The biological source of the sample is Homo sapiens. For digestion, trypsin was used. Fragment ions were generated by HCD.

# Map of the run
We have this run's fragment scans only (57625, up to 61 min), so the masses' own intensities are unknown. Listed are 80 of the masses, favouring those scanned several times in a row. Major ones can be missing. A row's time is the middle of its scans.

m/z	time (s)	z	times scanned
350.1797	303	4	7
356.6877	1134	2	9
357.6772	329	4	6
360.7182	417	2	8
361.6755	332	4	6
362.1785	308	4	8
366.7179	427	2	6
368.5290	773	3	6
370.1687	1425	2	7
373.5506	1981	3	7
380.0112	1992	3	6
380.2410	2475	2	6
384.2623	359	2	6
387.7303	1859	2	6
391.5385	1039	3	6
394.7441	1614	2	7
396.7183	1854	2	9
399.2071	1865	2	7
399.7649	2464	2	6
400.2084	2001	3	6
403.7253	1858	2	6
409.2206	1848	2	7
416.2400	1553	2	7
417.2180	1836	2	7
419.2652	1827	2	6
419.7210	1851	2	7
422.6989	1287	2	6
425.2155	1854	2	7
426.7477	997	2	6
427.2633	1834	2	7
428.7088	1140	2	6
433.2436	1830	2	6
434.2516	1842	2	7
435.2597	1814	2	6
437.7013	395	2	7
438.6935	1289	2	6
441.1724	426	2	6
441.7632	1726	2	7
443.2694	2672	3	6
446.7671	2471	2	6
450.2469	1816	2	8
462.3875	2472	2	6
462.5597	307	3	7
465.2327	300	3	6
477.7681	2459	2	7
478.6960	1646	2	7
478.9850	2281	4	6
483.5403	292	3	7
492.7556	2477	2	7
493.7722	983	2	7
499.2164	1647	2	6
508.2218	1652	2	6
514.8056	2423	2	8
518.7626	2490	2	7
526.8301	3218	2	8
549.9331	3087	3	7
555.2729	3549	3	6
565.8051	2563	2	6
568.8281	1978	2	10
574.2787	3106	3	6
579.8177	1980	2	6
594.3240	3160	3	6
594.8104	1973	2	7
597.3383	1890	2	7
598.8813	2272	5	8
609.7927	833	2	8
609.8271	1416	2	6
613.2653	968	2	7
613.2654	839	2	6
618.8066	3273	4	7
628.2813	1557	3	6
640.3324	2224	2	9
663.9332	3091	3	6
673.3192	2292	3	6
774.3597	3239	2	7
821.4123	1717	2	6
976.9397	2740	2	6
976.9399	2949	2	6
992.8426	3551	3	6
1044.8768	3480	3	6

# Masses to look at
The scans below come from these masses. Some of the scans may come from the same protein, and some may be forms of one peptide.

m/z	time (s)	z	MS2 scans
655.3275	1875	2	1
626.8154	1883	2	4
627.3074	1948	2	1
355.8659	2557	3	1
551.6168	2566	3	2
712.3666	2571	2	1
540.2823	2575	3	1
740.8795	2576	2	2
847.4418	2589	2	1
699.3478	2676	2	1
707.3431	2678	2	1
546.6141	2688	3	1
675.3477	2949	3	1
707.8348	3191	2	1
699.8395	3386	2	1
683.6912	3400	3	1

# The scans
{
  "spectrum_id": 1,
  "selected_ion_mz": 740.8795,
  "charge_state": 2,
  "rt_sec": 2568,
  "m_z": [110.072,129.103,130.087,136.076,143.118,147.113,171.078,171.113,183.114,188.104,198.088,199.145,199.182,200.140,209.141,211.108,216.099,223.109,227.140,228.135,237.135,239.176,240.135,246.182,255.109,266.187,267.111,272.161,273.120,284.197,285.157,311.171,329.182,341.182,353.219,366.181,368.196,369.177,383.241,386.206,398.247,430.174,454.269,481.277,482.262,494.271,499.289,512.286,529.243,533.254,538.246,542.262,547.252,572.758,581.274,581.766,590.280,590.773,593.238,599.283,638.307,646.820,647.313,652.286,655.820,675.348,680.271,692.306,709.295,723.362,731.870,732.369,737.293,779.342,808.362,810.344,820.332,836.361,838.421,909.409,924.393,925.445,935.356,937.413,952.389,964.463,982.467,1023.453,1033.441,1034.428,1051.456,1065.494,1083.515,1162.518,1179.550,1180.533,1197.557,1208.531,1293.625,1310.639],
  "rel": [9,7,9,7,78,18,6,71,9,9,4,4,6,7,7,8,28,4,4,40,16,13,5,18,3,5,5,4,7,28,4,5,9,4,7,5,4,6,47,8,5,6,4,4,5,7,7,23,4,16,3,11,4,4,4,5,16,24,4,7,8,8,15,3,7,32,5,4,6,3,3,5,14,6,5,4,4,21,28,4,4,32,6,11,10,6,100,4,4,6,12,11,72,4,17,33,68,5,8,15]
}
First choice: GLLNTGSYYEHVK
How sure: very high
Matched peaks: imm H = 110.072, y(1)-H2O = 129.103, y(1)-NH3 = 130.087, imm Y = 136.076, a(2) = 143.118, y(1) = 147.113, b(2) = 171.113, int. NT-CO = 188.104, int. NT-H2O = 198.088, int. LN-CO = 200.140, int. HV-CO = 209.141, int. NT = 216.099, int. LN = 228.135, int. HV = 237.135, y(2) = 246.182, int. NTG-H2O = 255.109, b(3)-H2O = 266.187, int. EH = 267.111, int. NTG = 273.120, b(3) = 284.197, int. LNT-H2O = 311.171, int. LNT = 329.182, int. EHV = 366.181, y(3) = 383.241, int. LNTG = 386.206, int. YEH = 430.174, b(5)-H2O = 481.277, b(5)-NH3 = 482.262, y(4)-H2O = 494.271, b(5) = 499.289, y(4) = 512.286, int. YEHV = 529.243, y(9)-H2O 2+ = 533.254, y(9) 2+ = 542.262, y(10)-H2O 2+ = 590.280, y(10)-NH3 2+ = 590.773, int. YYEH = 593.238, y(10) 2+ = 599.283, y(11)-H2O 2+ = 646.820, y(11)-NH3 2+ = 647.313, y(11) 2+ = 655.820, y(5) = 675.348, p-H2O 2+ = 731.870, p-NH3 2+ = 732.369, y(6) = 838.421, y(7) = 925.445, y(8)-H2O = 964.463, y(8) = 982.467, y(9) = 1083.515, y(10)-H2O = 1179.550, y(10)-NH3 = 1180.533, y(10) = 1197.557, y(11)-NH3 = 1293.625, y(11) = 1310.639

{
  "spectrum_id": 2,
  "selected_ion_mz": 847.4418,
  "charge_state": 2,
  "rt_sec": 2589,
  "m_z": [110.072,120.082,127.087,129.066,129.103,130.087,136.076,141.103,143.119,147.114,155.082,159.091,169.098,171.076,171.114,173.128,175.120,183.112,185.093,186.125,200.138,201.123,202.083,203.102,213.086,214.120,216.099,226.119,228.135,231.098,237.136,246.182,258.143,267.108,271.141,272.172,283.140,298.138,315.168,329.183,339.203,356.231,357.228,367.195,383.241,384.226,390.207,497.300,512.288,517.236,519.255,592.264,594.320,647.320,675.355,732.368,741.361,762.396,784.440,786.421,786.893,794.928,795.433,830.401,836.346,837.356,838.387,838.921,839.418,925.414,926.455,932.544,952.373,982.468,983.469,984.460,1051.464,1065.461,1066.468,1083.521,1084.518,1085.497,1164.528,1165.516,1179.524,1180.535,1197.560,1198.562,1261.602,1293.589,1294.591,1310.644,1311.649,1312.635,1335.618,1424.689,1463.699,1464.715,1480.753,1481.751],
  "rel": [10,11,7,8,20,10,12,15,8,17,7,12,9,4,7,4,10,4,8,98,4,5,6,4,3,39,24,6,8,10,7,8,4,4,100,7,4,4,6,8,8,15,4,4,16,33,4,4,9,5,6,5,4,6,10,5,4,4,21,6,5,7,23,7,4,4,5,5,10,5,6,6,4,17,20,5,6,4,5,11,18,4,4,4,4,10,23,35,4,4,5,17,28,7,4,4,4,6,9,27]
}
First choice: (cam)-GVGLLNTGSYYEHVK
How sure: very low
Matched peaks: imm H = 110.072, y(1)-H2O = 129.103, y(1)-NH3 = 130.087, imm Y = 136.076, int. GL-CO = 143.119, y(1) = 147.114, int. GL = 171.114, a(2) = 186.125, b(2) = 214.120, int. NT = 216.099, int. LN = 228.135, int. HV = 237.136, y(2) = 246.182, b(3) = 271.141, int. LNT = 329.183, a(4) = 356.231, y(3) = 383.241, b(4) = 384.226, y(4) = 512.288, y(5) = 675.355, y(13)-NH3 2+ = 732.368, p-NH3 2+ = 838.921, p-NH3 2+ isotope = 839.418, y(8) = 982.468, y(8) isotope = 983.469, y(9) = 1083.521, y(10)-NH3 = 1180.535, y(10) = 1197.560, b(12)-NH3 = 1294.591, y(11) = 1310.644, y(13) = 1480.753

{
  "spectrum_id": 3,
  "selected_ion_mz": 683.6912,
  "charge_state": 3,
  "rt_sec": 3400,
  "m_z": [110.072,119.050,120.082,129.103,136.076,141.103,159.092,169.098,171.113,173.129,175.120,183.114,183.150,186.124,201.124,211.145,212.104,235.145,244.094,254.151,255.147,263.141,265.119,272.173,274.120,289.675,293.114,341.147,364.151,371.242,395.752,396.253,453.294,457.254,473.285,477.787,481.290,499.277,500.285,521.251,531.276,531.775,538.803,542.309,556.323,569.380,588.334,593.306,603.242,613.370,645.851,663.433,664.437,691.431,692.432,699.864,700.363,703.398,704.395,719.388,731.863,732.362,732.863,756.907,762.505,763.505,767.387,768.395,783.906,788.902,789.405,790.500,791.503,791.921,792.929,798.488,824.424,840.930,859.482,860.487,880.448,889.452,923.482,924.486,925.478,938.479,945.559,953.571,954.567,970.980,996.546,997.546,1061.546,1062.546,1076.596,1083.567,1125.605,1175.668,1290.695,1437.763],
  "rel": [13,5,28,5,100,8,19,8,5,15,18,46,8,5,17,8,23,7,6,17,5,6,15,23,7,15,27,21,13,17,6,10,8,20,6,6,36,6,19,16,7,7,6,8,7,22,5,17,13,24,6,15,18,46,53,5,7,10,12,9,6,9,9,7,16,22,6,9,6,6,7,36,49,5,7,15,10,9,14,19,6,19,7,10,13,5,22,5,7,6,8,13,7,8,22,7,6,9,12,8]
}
First choice: ISAPNEFDVMFK(cam)LEVPR
How sure: high
Matched peaks: imm F = 120.082, a(2) = 173.129, y(1) = 175.120, b(2)-H2O = 183.114, y(3) 2+ = 186.124, b(2) = 201.124, b(3)-H2O = 254.151, y(2)-NH3 = 255.147, y(2) = 272.173, int. PNE = 341.147, y(3) = 371.242, y(7) 2+ = 473.285, y(4) = 500.285, y(8) 2+ = 538.803, y(9) 2+ = 588.334, y(14) 3+ = 593.306, int. PNEFD = 603.242, y(5) = 613.370, y(10) 2+ = 645.851, y(11) 2+ = 719.388, y(12) 2+ = 783.906, y(6) = 798.488, y(13) 2+ = 840.930, b(15)-H2O 2+ = 880.448, b(15) 2+ = 889.452, y(7) = 945.559, y(8) = 1076.596, y(9) = 1175.668, y(10) = 1290.695, y(11) = 1437.763

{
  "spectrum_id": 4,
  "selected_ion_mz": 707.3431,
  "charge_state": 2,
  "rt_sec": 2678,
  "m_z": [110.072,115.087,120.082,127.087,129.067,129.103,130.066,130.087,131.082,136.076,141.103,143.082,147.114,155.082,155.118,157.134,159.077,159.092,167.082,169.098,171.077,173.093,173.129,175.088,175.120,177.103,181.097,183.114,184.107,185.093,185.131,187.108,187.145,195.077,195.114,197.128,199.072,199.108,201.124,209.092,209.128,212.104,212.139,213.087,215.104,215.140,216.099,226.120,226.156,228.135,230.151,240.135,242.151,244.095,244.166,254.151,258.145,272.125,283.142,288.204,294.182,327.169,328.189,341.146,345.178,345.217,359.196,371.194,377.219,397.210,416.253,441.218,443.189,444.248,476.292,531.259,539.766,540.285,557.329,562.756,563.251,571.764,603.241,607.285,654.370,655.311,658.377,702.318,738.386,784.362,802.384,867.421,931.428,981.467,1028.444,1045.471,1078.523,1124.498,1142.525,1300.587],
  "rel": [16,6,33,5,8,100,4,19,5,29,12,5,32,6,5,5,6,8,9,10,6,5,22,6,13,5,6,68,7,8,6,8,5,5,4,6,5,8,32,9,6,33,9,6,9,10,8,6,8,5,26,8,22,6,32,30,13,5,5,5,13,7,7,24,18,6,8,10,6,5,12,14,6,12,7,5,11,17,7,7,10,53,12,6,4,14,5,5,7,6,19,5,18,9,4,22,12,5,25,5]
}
Relative to scan 3, the neutral mass is about 635.38 Da lighter. Recurring here: scan 3's b(2). Shifted by that mass: that scan's y(8) to 441.218 (y(3) here), y(9) to 540.285 (y(4) here), y(10) to 655.311 (y(5) here), y(11) to 802.384 (y(6) here).
First choice: ISAPNEFDVM(ox)FK
How sure: very high
Matched peaks: imm F = 120.082, y(1)-H2O = 129.103, y(1)-NH3 = 130.087, int. SA-CO = 131.082, int. AP-CO = 141.103, y(1) = 147.114, int. SA = 159.077, int. AP = 169.098, a(2) = 173.129, b(2)-H2O = 183.114, int. PN-CO = 184.107, int. DV-CO = 187.108, b(2) = 201.124, int. PN = 212.104, int. DV = 215.104, int. NE-CO = 216.099, int. NE = 244.095, a(3) = 244.166, b(3)-H2O = 254.151, int. APN = 283.142, y(2) = 294.182, int. PNE = 341.146, y(3)-CH4SO = 377.219, y(3) = 441.218, y(4)-CH4SO = 476.292, y(9)-CH4SO 2+ = 539.766, y(4) = 540.285, y(9)-H2O 2+ = 562.756, y(9)-NH3 2+ = 563.251, y(9) 2+ = 571.764, int. PNEFD = 603.241, y(10) 2+ = 607.285, y(5) = 655.311, y(6)-CH4SO = 738.386, y(6) = 802.384, y(7) = 931.428, y(8)-CH4SO = 981.467, y(8)-NH3 = 1028.444, y(8) = 1045.471, y(9)-CH4SO = 1078.523, y(9) = 1142.525, y(11) = 1300.587

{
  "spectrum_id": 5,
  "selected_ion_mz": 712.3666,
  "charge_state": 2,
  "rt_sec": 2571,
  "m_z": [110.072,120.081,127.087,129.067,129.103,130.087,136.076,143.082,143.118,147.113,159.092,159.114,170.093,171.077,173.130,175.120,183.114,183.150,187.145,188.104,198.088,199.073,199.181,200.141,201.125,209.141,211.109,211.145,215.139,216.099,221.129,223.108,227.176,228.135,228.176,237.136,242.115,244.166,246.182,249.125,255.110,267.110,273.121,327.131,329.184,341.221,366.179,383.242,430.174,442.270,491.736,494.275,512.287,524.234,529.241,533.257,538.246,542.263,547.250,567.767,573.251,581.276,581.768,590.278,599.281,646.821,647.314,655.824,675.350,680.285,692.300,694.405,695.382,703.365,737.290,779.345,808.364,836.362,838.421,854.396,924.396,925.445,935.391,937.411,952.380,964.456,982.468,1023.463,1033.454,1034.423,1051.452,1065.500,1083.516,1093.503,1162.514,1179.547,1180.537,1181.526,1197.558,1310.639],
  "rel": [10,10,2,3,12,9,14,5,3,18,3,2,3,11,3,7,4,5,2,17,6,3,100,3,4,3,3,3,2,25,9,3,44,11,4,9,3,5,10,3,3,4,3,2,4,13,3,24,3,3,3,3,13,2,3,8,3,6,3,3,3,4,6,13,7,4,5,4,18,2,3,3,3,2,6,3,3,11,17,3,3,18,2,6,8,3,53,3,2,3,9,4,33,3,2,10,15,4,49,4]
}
Compared with scan 1, this peptide measures about 57.03 Da lighter. The peaks in common include scan 1's y(7), y(8), y(9), y(9) 2+, y(10), y(10) 2+, y(11) and y(11) 2+. Shifted by that mass: that scan's b(3) to 227.176 (b(2) here), b(5) to 442.270 (b(4) here).
First choice: LLNTGSYYEHVK
How sure: very high
Matched peaks: imm H = 110.072, y(1)-H2O = 129.103, y(1)-NH3 = 130.087, imm Y = 136.076, y(1) = 147.113, int. NT-CO = 188.104, int. NT-H2O = 198.088, a(2) = 199.181, int. LN-CO = 200.141, int. HV-CO = 209.141, int. NT = 216.099, b(2) = 227.176, int. LN = 228.135, int. HV = 237.136, y(2) = 246.182, int. NTG-H2O = 255.110, int. EH = 267.110, int. NTG = 273.121, int. LNT = 329.184, b(3) = 341.221, int. EHV = 366.179, y(3) = 383.242, int. YEH = 430.174, b(4) = 442.270, y(8) 2+ = 491.736, y(4)-H2O = 494.275, y(4) = 512.287, int. YEHV = 529.241, y(9)-H2O 2+ = 533.257, y(9) 2+ = 542.263, y(10)-H2O 2+ = 590.278, y(10) 2+ = 599.281, y(11)-H2O 2+ = 646.821, y(11)-NH3 2+ = 647.314, y(11) 2+ = 655.824, y(5) = 675.350, p-H2O 2+ = 703.365, y(6) = 838.421, y(7) = 925.445, y(8)-H2O = 964.456, y(8) = 982.468, y(9)-H2O = 1065.500, y(9) = 1083.516, y(10)-H2O = 1179.547, y(10)-NH3 = 1180.537, y(10) = 1197.558, y(11) = 1310.639

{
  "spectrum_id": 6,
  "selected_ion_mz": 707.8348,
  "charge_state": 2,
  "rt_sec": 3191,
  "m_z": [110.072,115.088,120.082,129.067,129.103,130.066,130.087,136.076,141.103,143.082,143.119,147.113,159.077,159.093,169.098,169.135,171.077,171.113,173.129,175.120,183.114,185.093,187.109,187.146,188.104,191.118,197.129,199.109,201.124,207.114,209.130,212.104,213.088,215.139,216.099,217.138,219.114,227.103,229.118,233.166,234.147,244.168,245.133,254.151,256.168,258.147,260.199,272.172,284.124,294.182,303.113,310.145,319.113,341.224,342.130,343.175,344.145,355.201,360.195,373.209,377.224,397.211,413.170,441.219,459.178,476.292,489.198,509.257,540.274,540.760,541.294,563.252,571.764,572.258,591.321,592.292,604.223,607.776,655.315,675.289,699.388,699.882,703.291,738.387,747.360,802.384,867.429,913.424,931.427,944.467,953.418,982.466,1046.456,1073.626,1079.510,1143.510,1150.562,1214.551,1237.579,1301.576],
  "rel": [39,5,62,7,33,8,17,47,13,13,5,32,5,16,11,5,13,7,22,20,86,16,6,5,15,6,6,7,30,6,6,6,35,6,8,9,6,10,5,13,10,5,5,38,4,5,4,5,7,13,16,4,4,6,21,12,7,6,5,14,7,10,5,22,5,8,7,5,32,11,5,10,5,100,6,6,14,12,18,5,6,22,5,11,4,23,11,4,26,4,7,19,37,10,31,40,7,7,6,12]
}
Compared with scan 4, the neutral mass is about 0.98 Da heavier. The peaks in common include that scan's b(2), y(1), y(2), y(3), y(5), y(6) and y(7). Shifted by that mass, divided by the ion's charge: scan 4's y(8) to 1046.456, y(9) to 1143.510, y(9) 2+ to 572.258, y(10) 2+ to 607.776, y(11) to 1301.576.
First choice: ISAPN(deam)EFDVM(ox)FK
How sure: very high
Matched peaks: imm F = 120.082, y(1)-H2O = 129.103, y(1)-NH3 = 130.087, int. AP-CO = 141.103, y(1) = 147.113, int. SA = 159.077, int. AP = 169.098, a(2) = 173.129, b(2)-H2O = 183.114, int. PN(deam)-CO = 185.093, b(2) = 201.124, int. PN(deam) = 213.088, a(3) = 244.168, b(3)-H2O = 254.151, int. APN(deam) = 284.124, y(2) = 294.182, int. PN(deam)E = 342.130, int. APN(deam)E = 413.170, y(3) = 441.219, y(4)-CH4SO = 476.292, int. PN(deam)EF = 489.198, y(9)-H2O 2+ = 563.252, y(9) 2+ = 572.258, int. PN(deam)EFD = 604.223, y(10) 2+ = 607.776, y(5) = 655.315, y(6)-CH4SO = 738.387, y(6) = 802.384, y(7)-CH4SO = 867.429, y(7)-H2O = 913.424, y(7) = 931.427, y(8) = 1046.456, y(9)-CH4SO = 1079.510, y(9) = 1143.510, y(10) = 1214.551, y(11)-CH4SO = 1237.579, y(11) = 1301.576

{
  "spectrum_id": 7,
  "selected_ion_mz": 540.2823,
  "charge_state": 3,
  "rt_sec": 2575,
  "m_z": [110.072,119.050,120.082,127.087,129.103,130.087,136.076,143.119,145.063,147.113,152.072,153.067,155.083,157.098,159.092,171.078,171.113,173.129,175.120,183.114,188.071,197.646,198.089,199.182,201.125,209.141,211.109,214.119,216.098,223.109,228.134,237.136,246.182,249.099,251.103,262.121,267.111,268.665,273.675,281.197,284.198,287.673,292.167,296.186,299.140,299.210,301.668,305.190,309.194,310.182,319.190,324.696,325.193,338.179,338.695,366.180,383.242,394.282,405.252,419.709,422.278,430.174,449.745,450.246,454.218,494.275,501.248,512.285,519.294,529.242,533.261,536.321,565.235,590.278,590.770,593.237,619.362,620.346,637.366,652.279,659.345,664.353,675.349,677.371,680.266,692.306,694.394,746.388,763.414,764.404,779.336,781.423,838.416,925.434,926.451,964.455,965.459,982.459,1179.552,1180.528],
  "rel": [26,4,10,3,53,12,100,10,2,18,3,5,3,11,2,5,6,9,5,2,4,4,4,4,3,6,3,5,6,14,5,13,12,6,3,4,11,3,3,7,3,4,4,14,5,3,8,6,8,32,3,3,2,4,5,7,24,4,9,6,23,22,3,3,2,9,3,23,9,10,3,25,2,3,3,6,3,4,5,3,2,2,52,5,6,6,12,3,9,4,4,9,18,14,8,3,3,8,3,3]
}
Against scan 1, the neutral mass is about 138.08 Da heavier. The peaks in common include that scan's y(1), y(2), y(3), y(4), y(5), y(6), y(7) and y(8). Moved by the same mass: that scan's b(5) to 637.366 (b(7) here).
First choice: GVGLLNT(-h2o)GSYYEHVK
How sure: low
Matched peaks: imm H = 110.072, a(2) = 129.103, y(1)-NH3 = 130.087, imm Y = 136.076, int. GL-CO = 143.119, int. GS = 145.063, y(1) = 147.113, b(2) = 157.098, int. GL = 171.113, int. NT(-h2o) = 198.089, int. HV-CO = 209.141, b(3) = 214.119, int. SY-CO = 223.109, int. LN = 228.134, int. HV = 237.136, y(2) = 246.182, int. EH-H2O = 249.099, int. SY = 251.103, int. EH = 267.111, int. GLL = 284.198, b(4)-H2O = 309.194, y(5) 2+ = 338.179, int. EHV = 366.180, y(3) = 383.242, y(6) 2+ = 419.709, b(5)-H2O = 422.278, int. YEH = 430.174, y(7)-H2O 2+ = 454.218, y(4)-H2O = 494.275, y(4) = 512.285, int. YEHV = 529.242, y(9) 2+ = 533.261, b(6)-H2O = 536.321, y(10) 2+ = 590.278, int. YYEH = 593.237, b(7)-H2O = 619.362, b(7)-NH3 = 620.346, b(7) = 637.366, y(5) = 675.349, b(8)-NH3 = 677.371, b(8) = 694.394, b(9)-H2O = 763.414, b(9)-NH3 = 764.404, b(9) = 781.423, y(6) = 838.416, y(7) = 925.434, y(8)-H2O = 964.455, y(8)-H2O isotope = 965.459, y(8) = 982.459, y(10) = 1179.552

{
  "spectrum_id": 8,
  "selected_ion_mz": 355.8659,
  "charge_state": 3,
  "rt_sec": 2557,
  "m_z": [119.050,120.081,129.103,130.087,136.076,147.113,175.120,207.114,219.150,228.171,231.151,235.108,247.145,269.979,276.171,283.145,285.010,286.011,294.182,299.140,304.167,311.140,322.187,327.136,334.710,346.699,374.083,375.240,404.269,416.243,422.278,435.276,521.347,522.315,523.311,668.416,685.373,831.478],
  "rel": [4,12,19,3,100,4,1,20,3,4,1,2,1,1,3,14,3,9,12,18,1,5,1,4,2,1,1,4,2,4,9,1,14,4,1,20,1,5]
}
First choice: AYYFVKFK
How sure: very high
Matched peaks: imm F = 120.081, y(1)-H2O = 129.103, y(1)-NH3 = 130.087, imm Y = 136.076, y(1) = 147.113, a(2) = 207.114, int. FV-CO = 219.150, int. VK = 228.171, b(2) = 235.108, int. FV = 247.145, y(2)-H2O = 276.171, int. YF-CO = 283.145, y(2) = 294.182, int. YY-CO = 299.140, int. YF = 311.140, int. YY = 327.136, y(5) 2+ = 334.710, int. FVK = 375.240, y(3)-H2O = 404.269, y(6) 2+ = 416.243, y(3) = 422.278, y(4) = 521.347, y(5) = 668.416, y(6) = 831.478

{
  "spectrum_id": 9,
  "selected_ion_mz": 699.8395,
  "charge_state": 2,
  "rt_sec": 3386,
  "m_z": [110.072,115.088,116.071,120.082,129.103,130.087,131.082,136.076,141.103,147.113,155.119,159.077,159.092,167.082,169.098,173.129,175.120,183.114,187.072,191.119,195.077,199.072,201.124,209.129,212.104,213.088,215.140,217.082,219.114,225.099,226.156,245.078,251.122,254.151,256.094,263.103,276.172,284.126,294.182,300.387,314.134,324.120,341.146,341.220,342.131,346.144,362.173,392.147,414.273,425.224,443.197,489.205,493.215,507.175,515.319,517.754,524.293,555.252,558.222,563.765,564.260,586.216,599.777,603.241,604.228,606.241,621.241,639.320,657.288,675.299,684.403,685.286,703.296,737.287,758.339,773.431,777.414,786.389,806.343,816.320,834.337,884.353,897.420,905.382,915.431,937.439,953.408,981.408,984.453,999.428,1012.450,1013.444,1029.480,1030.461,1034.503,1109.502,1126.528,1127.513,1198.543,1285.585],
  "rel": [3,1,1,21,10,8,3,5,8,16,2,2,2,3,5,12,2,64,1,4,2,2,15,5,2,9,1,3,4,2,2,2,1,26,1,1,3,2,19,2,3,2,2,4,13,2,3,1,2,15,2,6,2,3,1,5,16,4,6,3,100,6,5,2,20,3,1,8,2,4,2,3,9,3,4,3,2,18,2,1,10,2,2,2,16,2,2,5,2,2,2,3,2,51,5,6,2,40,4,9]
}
Relative to scan 6, the neutral mass is about 15.99 Da lighter. Shared peaks include that scan's b(2), y(1) and y(2). Shifted by that mass: scan 6's y(3) to 425.224, y(5) to 639.320, y(6) to 786.389, y(7) to 915.431, y(8) to 1030.461.
First choice: ISAPN(deam)EFDVMFK
How sure: very high
Matched peaks: imm F = 120.082, y(1)-H2O = 129.103, y(1)-NH3 = 130.087, int. SA-CO = 131.082, int. AP-CO = 141.103, y(1) = 147.113, int. SA = 159.077, int. AP = 169.098, a(2) = 173.129, b(2)-H2O = 183.114, b(2) = 201.124, int. PN(deam) = 213.088, int. N(deam)E-CO = 217.082, int. N(deam)E = 245.078, b(3)-H2O = 254.151, int. FD = 263.103, y(2)-H2O = 276.172, int. APN(deam) = 284.126, y(2) = 294.182, int. PN(deam)E-H2O = 324.120, int. PN(deam)E = 342.131, int. DVM = 346.144, int. FDV = 362.173, int. N(deam)EF = 392.147, y(3) = 425.224, int. FDVM = 493.215, int. N(deam)EFD = 507.175, y(4) = 524.293, y(9)-H2O 2+ = 555.252, y(9) 2+ = 564.260, y(10) 2+ = 599.777, int. PN(deam)EFD = 604.228, y(5) = 639.320, int. PN(deam)EFDV = 703.296, y(6) = 786.389, y(7)-H2O = 897.420, y(7) = 915.431, y(8)-H2O = 1012.450, y(8) = 1030.461, y(9)-H2O = 1109.502, y(9) = 1127.513, y(10) = 1198.543, y(11) = 1285.585

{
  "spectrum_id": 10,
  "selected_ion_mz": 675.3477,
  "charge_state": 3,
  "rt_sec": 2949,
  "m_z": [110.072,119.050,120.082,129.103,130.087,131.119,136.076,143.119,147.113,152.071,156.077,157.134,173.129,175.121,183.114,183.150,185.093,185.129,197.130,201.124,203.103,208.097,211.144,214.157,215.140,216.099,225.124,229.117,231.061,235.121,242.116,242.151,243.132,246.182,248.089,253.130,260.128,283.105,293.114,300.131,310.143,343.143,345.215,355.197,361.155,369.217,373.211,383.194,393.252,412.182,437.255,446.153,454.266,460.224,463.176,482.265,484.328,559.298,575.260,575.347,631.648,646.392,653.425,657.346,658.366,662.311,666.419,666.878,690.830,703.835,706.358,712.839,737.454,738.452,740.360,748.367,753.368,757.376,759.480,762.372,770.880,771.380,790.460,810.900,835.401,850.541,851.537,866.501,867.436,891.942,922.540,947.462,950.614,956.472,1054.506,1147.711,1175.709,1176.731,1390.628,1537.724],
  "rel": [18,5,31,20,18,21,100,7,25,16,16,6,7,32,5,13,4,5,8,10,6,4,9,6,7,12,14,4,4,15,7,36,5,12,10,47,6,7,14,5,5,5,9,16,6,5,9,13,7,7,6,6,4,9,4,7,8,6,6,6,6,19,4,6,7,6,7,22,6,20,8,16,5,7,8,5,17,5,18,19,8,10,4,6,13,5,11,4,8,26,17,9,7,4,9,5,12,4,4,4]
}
First choice: IQLEEYSNTRAYYFVK
How sure: high
Matched peaks: imm F = 120.082, y(1)-H2O = 129.103, y(1)-NH3 = 130.087, imm Y = 136.076, y(1) = 147.113, y(3) 2+ = 197.130, a(2) = 214.157, b(2)-NH3 = 225.124, b(2) = 242.151, y(2) = 246.182, y(3) = 393.252, y(11) 2+ = 706.358, y(12)-NH3 2+ = 762.372, y(12) 2+ = 770.880, y(12) 2+ isotope = 771.380, y(13) 2+ = 835.401, y(14) 2+ = 891.942, y(15)-NH3 2+ = 947.462

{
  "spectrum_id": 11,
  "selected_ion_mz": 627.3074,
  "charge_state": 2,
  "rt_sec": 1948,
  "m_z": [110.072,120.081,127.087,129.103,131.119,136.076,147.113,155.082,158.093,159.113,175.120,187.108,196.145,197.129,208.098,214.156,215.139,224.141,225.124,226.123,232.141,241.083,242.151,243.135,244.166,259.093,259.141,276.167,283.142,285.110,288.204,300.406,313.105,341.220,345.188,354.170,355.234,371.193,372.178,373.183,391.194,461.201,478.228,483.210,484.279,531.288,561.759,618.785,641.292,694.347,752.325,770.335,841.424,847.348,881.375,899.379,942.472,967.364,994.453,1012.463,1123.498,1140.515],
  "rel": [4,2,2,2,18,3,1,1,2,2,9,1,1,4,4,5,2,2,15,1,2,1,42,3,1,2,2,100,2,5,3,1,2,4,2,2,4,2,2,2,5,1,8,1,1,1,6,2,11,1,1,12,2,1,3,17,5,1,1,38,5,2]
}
First choice: IQLEEYSN(deam)TR
How sure: very high
Matched peaks: imm Y = 136.076, y(1)-NH3 = 158.093, y(1) = 175.120, a(2) = 214.156, int. LE-CO = 215.139, b(2)-H2O = 224.141, b(2)-NH3 = 225.124, int. EE-H2O = 241.083, b(2) = 242.151, int. LE = 243.135, int. EE = 259.093, y(2)-NH3 = 259.141, y(2) = 276.167, int. LEE-H2O = 354.170, b(3) = 355.234, int. QLE = 371.193, int. LEE = 372.178, y(3)-H2O = 373.183, y(3) = 391.194, y(4)-NH3 = 461.201, y(4) = 478.228, b(4) = 484.279, y(9)-H2O 2+ = 561.759, y(5) = 641.292, y(6)-H2O = 752.325, y(6) = 770.335, y(7)-H2O = 881.375, y(7) = 899.379, y(8)-H2O = 994.453, y(8) = 1012.463, y(9)-NH3 = 1123.498, y(9) = 1140.515

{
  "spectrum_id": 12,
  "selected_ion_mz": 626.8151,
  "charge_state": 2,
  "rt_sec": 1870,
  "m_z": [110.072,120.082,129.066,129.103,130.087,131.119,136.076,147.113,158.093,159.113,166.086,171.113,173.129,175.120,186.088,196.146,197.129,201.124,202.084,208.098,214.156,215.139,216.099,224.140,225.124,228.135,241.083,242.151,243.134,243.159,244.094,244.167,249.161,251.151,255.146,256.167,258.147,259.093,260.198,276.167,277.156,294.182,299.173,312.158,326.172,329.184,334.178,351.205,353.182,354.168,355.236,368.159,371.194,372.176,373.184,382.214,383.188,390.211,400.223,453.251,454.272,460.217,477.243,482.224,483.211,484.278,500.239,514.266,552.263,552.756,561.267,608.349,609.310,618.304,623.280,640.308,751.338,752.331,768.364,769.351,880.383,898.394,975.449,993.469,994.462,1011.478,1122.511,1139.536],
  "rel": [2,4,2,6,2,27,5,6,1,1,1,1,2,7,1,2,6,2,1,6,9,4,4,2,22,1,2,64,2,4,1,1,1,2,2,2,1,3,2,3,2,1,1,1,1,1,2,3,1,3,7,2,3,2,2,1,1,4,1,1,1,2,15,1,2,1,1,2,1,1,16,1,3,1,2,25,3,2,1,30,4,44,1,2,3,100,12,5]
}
Against scan 11, this peptide measures about 0.98 Da lighter. The peaks in common include scan 11's b(2), b(3), b(4), y(1) and y(2). Shifted by that mass: scan 11's y(3) to 390.211, y(4) to 477.243, y(5) to 640.308, y(6) to 769.351, y(7) to 898.394.
First choice: IQLEEYSNTR
How sure: very high
Matched peaks: imm Y = 136.076, y(1)-NH3 = 158.093, y(1) = 175.120, int. SN = 202.084, a(2) = 214.156, int. LE-CO = 215.139, int. NT = 216.099, b(2)-H2O = 224.140, b(2)-NH3 = 225.124, int. EE-H2O = 241.083, b(2) = 242.151, int. LE = 243.134, int. EE = 259.093, y(2) = 276.167, int. QLE-H2O = 353.182, int. LEE-H2O = 354.168, b(3) = 355.236, int. QLE = 371.194, int. LEE = 372.176, y(3)-NH3 = 373.184, y(3) = 390.211, y(4)-NH3 = 460.217, y(4) = 477.243, b(4) = 484.278, int. QLEE = 500.239, y(9)-H2O 2+ = 561.267, p-NH3 2+ = 618.304, y(5)-NH3 = 623.280, y(5) = 640.308, y(6)-H2O = 751.338, y(6)-NH3 = 752.331, y(6) = 769.351, y(7)-H2O = 880.383, y(7) = 898.394, y(8)-H2O = 993.469, y(8) = 1011.478, y(9)-NH3 = 1122.511, y(9) = 1139.536

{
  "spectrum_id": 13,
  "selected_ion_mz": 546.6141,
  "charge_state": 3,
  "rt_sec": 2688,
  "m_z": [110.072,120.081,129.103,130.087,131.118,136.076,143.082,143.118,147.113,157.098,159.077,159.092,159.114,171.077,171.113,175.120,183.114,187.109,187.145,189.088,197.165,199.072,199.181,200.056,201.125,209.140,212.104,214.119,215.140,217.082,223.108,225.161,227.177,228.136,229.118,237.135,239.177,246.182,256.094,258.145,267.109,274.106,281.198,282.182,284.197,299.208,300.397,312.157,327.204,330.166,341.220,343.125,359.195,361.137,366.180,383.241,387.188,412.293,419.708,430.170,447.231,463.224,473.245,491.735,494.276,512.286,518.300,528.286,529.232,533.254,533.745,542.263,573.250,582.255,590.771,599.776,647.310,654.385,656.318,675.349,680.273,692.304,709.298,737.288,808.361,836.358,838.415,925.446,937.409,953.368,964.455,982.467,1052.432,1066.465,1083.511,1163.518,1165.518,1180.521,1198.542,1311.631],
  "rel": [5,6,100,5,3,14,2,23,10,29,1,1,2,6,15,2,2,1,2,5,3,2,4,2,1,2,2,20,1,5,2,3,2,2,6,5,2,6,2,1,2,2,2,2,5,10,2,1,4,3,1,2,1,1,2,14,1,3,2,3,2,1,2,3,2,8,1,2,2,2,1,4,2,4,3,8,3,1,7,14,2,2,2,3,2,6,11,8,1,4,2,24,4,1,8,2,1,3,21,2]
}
Relative to scan 1, the neutral mass is about 157.08 Da heavier. The peaks in common include scan 1's y(3), y(4), y(5), y(6), y(7), y(8), y(9) and y(9) 2+.
First choice: GVGLLN(deam)TGSYYEHVK
How sure: very high
Matched peaks: imm H = 110.072, a(2) = 129.103, y(1)-NH3 = 130.087, imm Y = 136.076, int. GL-CO = 143.118, y(1) = 147.113, b(2) = 157.098, int. TG = 159.077, int. GL = 171.113, int. N(deam)T-CO = 189.088, int. N(deam)T-H2O = 199.072, int. LL-CO = 199.181, int. LN(deam)-CO = 201.125, int. HV-CO = 209.140, b(3) = 214.119, int. N(deam)T = 217.082, int. LL = 227.177, int. LN(deam) = 229.118, int. HV = 237.135, y(2) = 246.182, int. N(deam)TG-H2O = 256.094, int. EH = 267.109, int. N(deam)TG = 274.106, int. GLL = 284.197, a(4) = 299.208, int. LN(deam)T-H2O = 312.157, b(4) = 327.204, int. LN(deam)T = 330.166, int. N(deam)TGS = 361.137, int. EHV = 366.180, y(3) = 383.241, int. LN(deam)TG = 387.188, y(6) 2+ = 419.708, y(7) 2+ = 463.224, y(8) 2+ = 491.735, y(4)-H2O = 494.276, y(4) = 512.286, y(9)-H2O 2+ = 533.254, y(9)-NH3 2+ = 533.745, y(9) 2+ = 542.263, y(10)-H2O 2+ = 590.771, y(10) 2+ = 599.776, y(11)-H2O 2+ = 647.310, y(11) 2+ = 656.318, y(5) = 675.349, y(6) = 838.415, y(7) = 925.446, y(8)-H2O = 964.455, y(8) = 982.467, y(9) = 1083.511, y(10)-H2O = 1180.521, y(10) = 1198.542, y(11) = 1311.631

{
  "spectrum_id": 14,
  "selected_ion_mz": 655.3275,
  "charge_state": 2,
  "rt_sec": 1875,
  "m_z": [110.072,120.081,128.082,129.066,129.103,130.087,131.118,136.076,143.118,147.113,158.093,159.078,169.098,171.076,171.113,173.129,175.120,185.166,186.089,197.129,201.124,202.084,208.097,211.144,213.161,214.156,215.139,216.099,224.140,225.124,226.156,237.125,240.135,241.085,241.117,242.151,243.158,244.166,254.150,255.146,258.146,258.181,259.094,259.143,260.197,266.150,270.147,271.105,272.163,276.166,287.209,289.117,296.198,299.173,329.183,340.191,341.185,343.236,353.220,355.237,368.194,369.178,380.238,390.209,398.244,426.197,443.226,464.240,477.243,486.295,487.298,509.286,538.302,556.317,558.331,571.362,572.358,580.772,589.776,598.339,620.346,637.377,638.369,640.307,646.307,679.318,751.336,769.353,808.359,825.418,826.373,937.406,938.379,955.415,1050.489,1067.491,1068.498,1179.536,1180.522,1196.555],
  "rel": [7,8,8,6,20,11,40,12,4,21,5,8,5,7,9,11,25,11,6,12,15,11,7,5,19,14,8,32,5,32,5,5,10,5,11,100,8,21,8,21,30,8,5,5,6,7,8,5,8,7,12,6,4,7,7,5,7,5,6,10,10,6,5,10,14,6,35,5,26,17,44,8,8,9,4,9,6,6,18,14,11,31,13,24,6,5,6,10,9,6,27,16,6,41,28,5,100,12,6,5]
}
Against scan 12, the neutral mass is about 57.02 Da heavier. Recurring here: that scan's b(2), b(3), y(1), y(2), y(3), y(4) and y(5). Shifted by that mass: scan 12's y(6) to 826.373, y(7) to 955.415, y(8) to 1068.498, y(9) to 1196.555.
First choice: IQLEE(cam)YSNTR
How sure: moderate
Close rivals: IQLE(cam)EYSNTR, very low
Same sequence; the site is what is uncertain.
Matched peaks (best match): imm Y = 136.076, y(1)-NH3 = 158.093, y(1) = 175.120, a(2) = 214.156, b(2)-H2O = 224.140, b(2)-NH3 = 225.124, b(2) = 242.151, y(2)-NH3 = 259.143, y(2) = 276.166, b(3) = 355.237, y(3) = 390.209, y(4) = 477.243, y(9)-H2O 2+ = 589.776, y(5) = 640.307, y(6)-H2O = 808.359, y(6) = 826.373, y(7)-H2O = 937.406, y(7) = 955.415, y(8)-H2O = 1050.489, y(8) = 1068.498, y(9)-NH3 = 1179.536, y(9) = 1196.555

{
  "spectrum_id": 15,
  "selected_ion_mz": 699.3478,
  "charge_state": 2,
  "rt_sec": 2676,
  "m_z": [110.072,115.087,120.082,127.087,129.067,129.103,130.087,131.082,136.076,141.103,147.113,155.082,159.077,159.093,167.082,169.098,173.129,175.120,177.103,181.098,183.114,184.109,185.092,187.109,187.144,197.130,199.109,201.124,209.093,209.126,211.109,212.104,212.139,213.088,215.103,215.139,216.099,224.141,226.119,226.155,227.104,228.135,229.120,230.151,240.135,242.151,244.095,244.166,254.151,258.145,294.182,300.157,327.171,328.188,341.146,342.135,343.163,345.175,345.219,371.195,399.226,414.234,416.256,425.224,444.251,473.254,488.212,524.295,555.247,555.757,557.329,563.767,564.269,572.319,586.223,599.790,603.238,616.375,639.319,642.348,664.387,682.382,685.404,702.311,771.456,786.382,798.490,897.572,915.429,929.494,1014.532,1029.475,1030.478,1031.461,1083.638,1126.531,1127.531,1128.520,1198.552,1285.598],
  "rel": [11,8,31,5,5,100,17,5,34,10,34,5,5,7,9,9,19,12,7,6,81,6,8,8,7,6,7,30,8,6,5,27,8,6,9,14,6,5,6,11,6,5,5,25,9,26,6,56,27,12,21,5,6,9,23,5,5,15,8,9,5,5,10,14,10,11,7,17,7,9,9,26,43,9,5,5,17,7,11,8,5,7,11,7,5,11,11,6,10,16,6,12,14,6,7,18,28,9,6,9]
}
Against scan 9, the neutral mass is about 0.98 Da lighter. Recurring here: scan 9's b(2), y(1), y(2), y(3), y(4), y(5), y(6) and y(7). Shifted by that mass, divided by the ion's charge: scan 9's y(8) to 1029.475, y(9) to 1126.531, y(9) 2+ to 563.767.
First choice: ISAPNEFDVMFK
How sure: very high
Matched peaks: imm F = 120.082, y(1)-H2O = 129.103, y(1)-NH3 = 130.087, y(1) = 147.113, a(2) = 173.129, b(2)-H2O = 183.114, b(2) = 201.124, a(3) = 244.166, b(3)-H2O = 254.151, y(2) = 294.182, int. PNE = 341.146, y(3) = 425.224, int. PNEF = 488.212, y(4) = 524.295, y(9) 2+ = 563.767, y(5) = 639.319, int. PNEFDV = 702.311, y(6) = 786.382, y(7) = 915.429, y(8) = 1029.475, y(8) isotope = 1030.478, y(9) = 1126.531

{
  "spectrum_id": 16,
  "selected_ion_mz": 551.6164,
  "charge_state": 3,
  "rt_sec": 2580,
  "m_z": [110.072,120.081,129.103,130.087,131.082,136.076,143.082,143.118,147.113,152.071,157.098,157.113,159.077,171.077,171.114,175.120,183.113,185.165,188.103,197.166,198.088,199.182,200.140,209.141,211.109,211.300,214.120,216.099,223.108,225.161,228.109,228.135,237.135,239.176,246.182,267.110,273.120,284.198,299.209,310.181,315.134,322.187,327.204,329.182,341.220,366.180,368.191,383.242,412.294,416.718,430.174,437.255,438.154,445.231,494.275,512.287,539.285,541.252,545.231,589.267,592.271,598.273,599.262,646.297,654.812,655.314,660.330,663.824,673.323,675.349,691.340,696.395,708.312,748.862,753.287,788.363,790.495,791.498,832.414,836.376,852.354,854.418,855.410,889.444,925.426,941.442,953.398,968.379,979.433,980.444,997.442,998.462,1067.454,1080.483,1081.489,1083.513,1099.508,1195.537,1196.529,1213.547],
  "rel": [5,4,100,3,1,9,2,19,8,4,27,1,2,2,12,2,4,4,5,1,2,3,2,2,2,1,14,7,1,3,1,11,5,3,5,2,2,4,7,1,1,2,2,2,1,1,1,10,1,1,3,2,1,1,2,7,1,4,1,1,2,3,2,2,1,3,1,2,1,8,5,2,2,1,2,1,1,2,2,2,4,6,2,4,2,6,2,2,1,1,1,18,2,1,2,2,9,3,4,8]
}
First choice: unassigned

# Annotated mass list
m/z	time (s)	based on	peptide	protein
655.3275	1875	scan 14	IQLEE(cam)YSNTR (uncertain)	CGAS, if the peptide is right
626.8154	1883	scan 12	IQLEEYSNTR	CGAS
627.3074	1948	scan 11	IQLEEYSN(deam)TR	CGAS
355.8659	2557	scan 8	AYYFVKFK	CGAS
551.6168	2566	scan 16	not assigned	-
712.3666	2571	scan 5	LLNTGSYYEHVK	CGAS
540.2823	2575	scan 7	GVGLLNT(-h2o)GSYYEHVK (uncertain)	CGAS, if the peptide is right
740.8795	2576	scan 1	GLLNTGSYYEHVK	CGAS
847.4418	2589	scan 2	(cam)-GVGLLNTGSYYEHVK (only a guess)	CGAS, if the peptide is right
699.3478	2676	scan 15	ISAPNEFDVMFK	CGAS
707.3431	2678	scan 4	ISAPNEFDVM(ox)FK	CGAS
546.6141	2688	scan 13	GVGLLN(deam)TGSYYEHVK	CGAS
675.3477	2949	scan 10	IQLEEYSNTRAYYFVK	CGAS
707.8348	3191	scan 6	ISAPN(deam)EFDVM(ox)FK	CGAS
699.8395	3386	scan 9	ISAPN(deam)EFDVMFK	CGAS
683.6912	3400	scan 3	ISAPNEFDVMFK(cam)LEVPR	CGAS

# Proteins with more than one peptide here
- Scans 1, 3, 4, 5, 6, 8, 9, 10, 11, 12, 13 and 15: 8 peptides of Cyclic GMP-AMP synthase (CGAS, Q8N884). These scans cover residues 205-254 of its 522 residues. Scans 2, 7 and 14 may belong here too.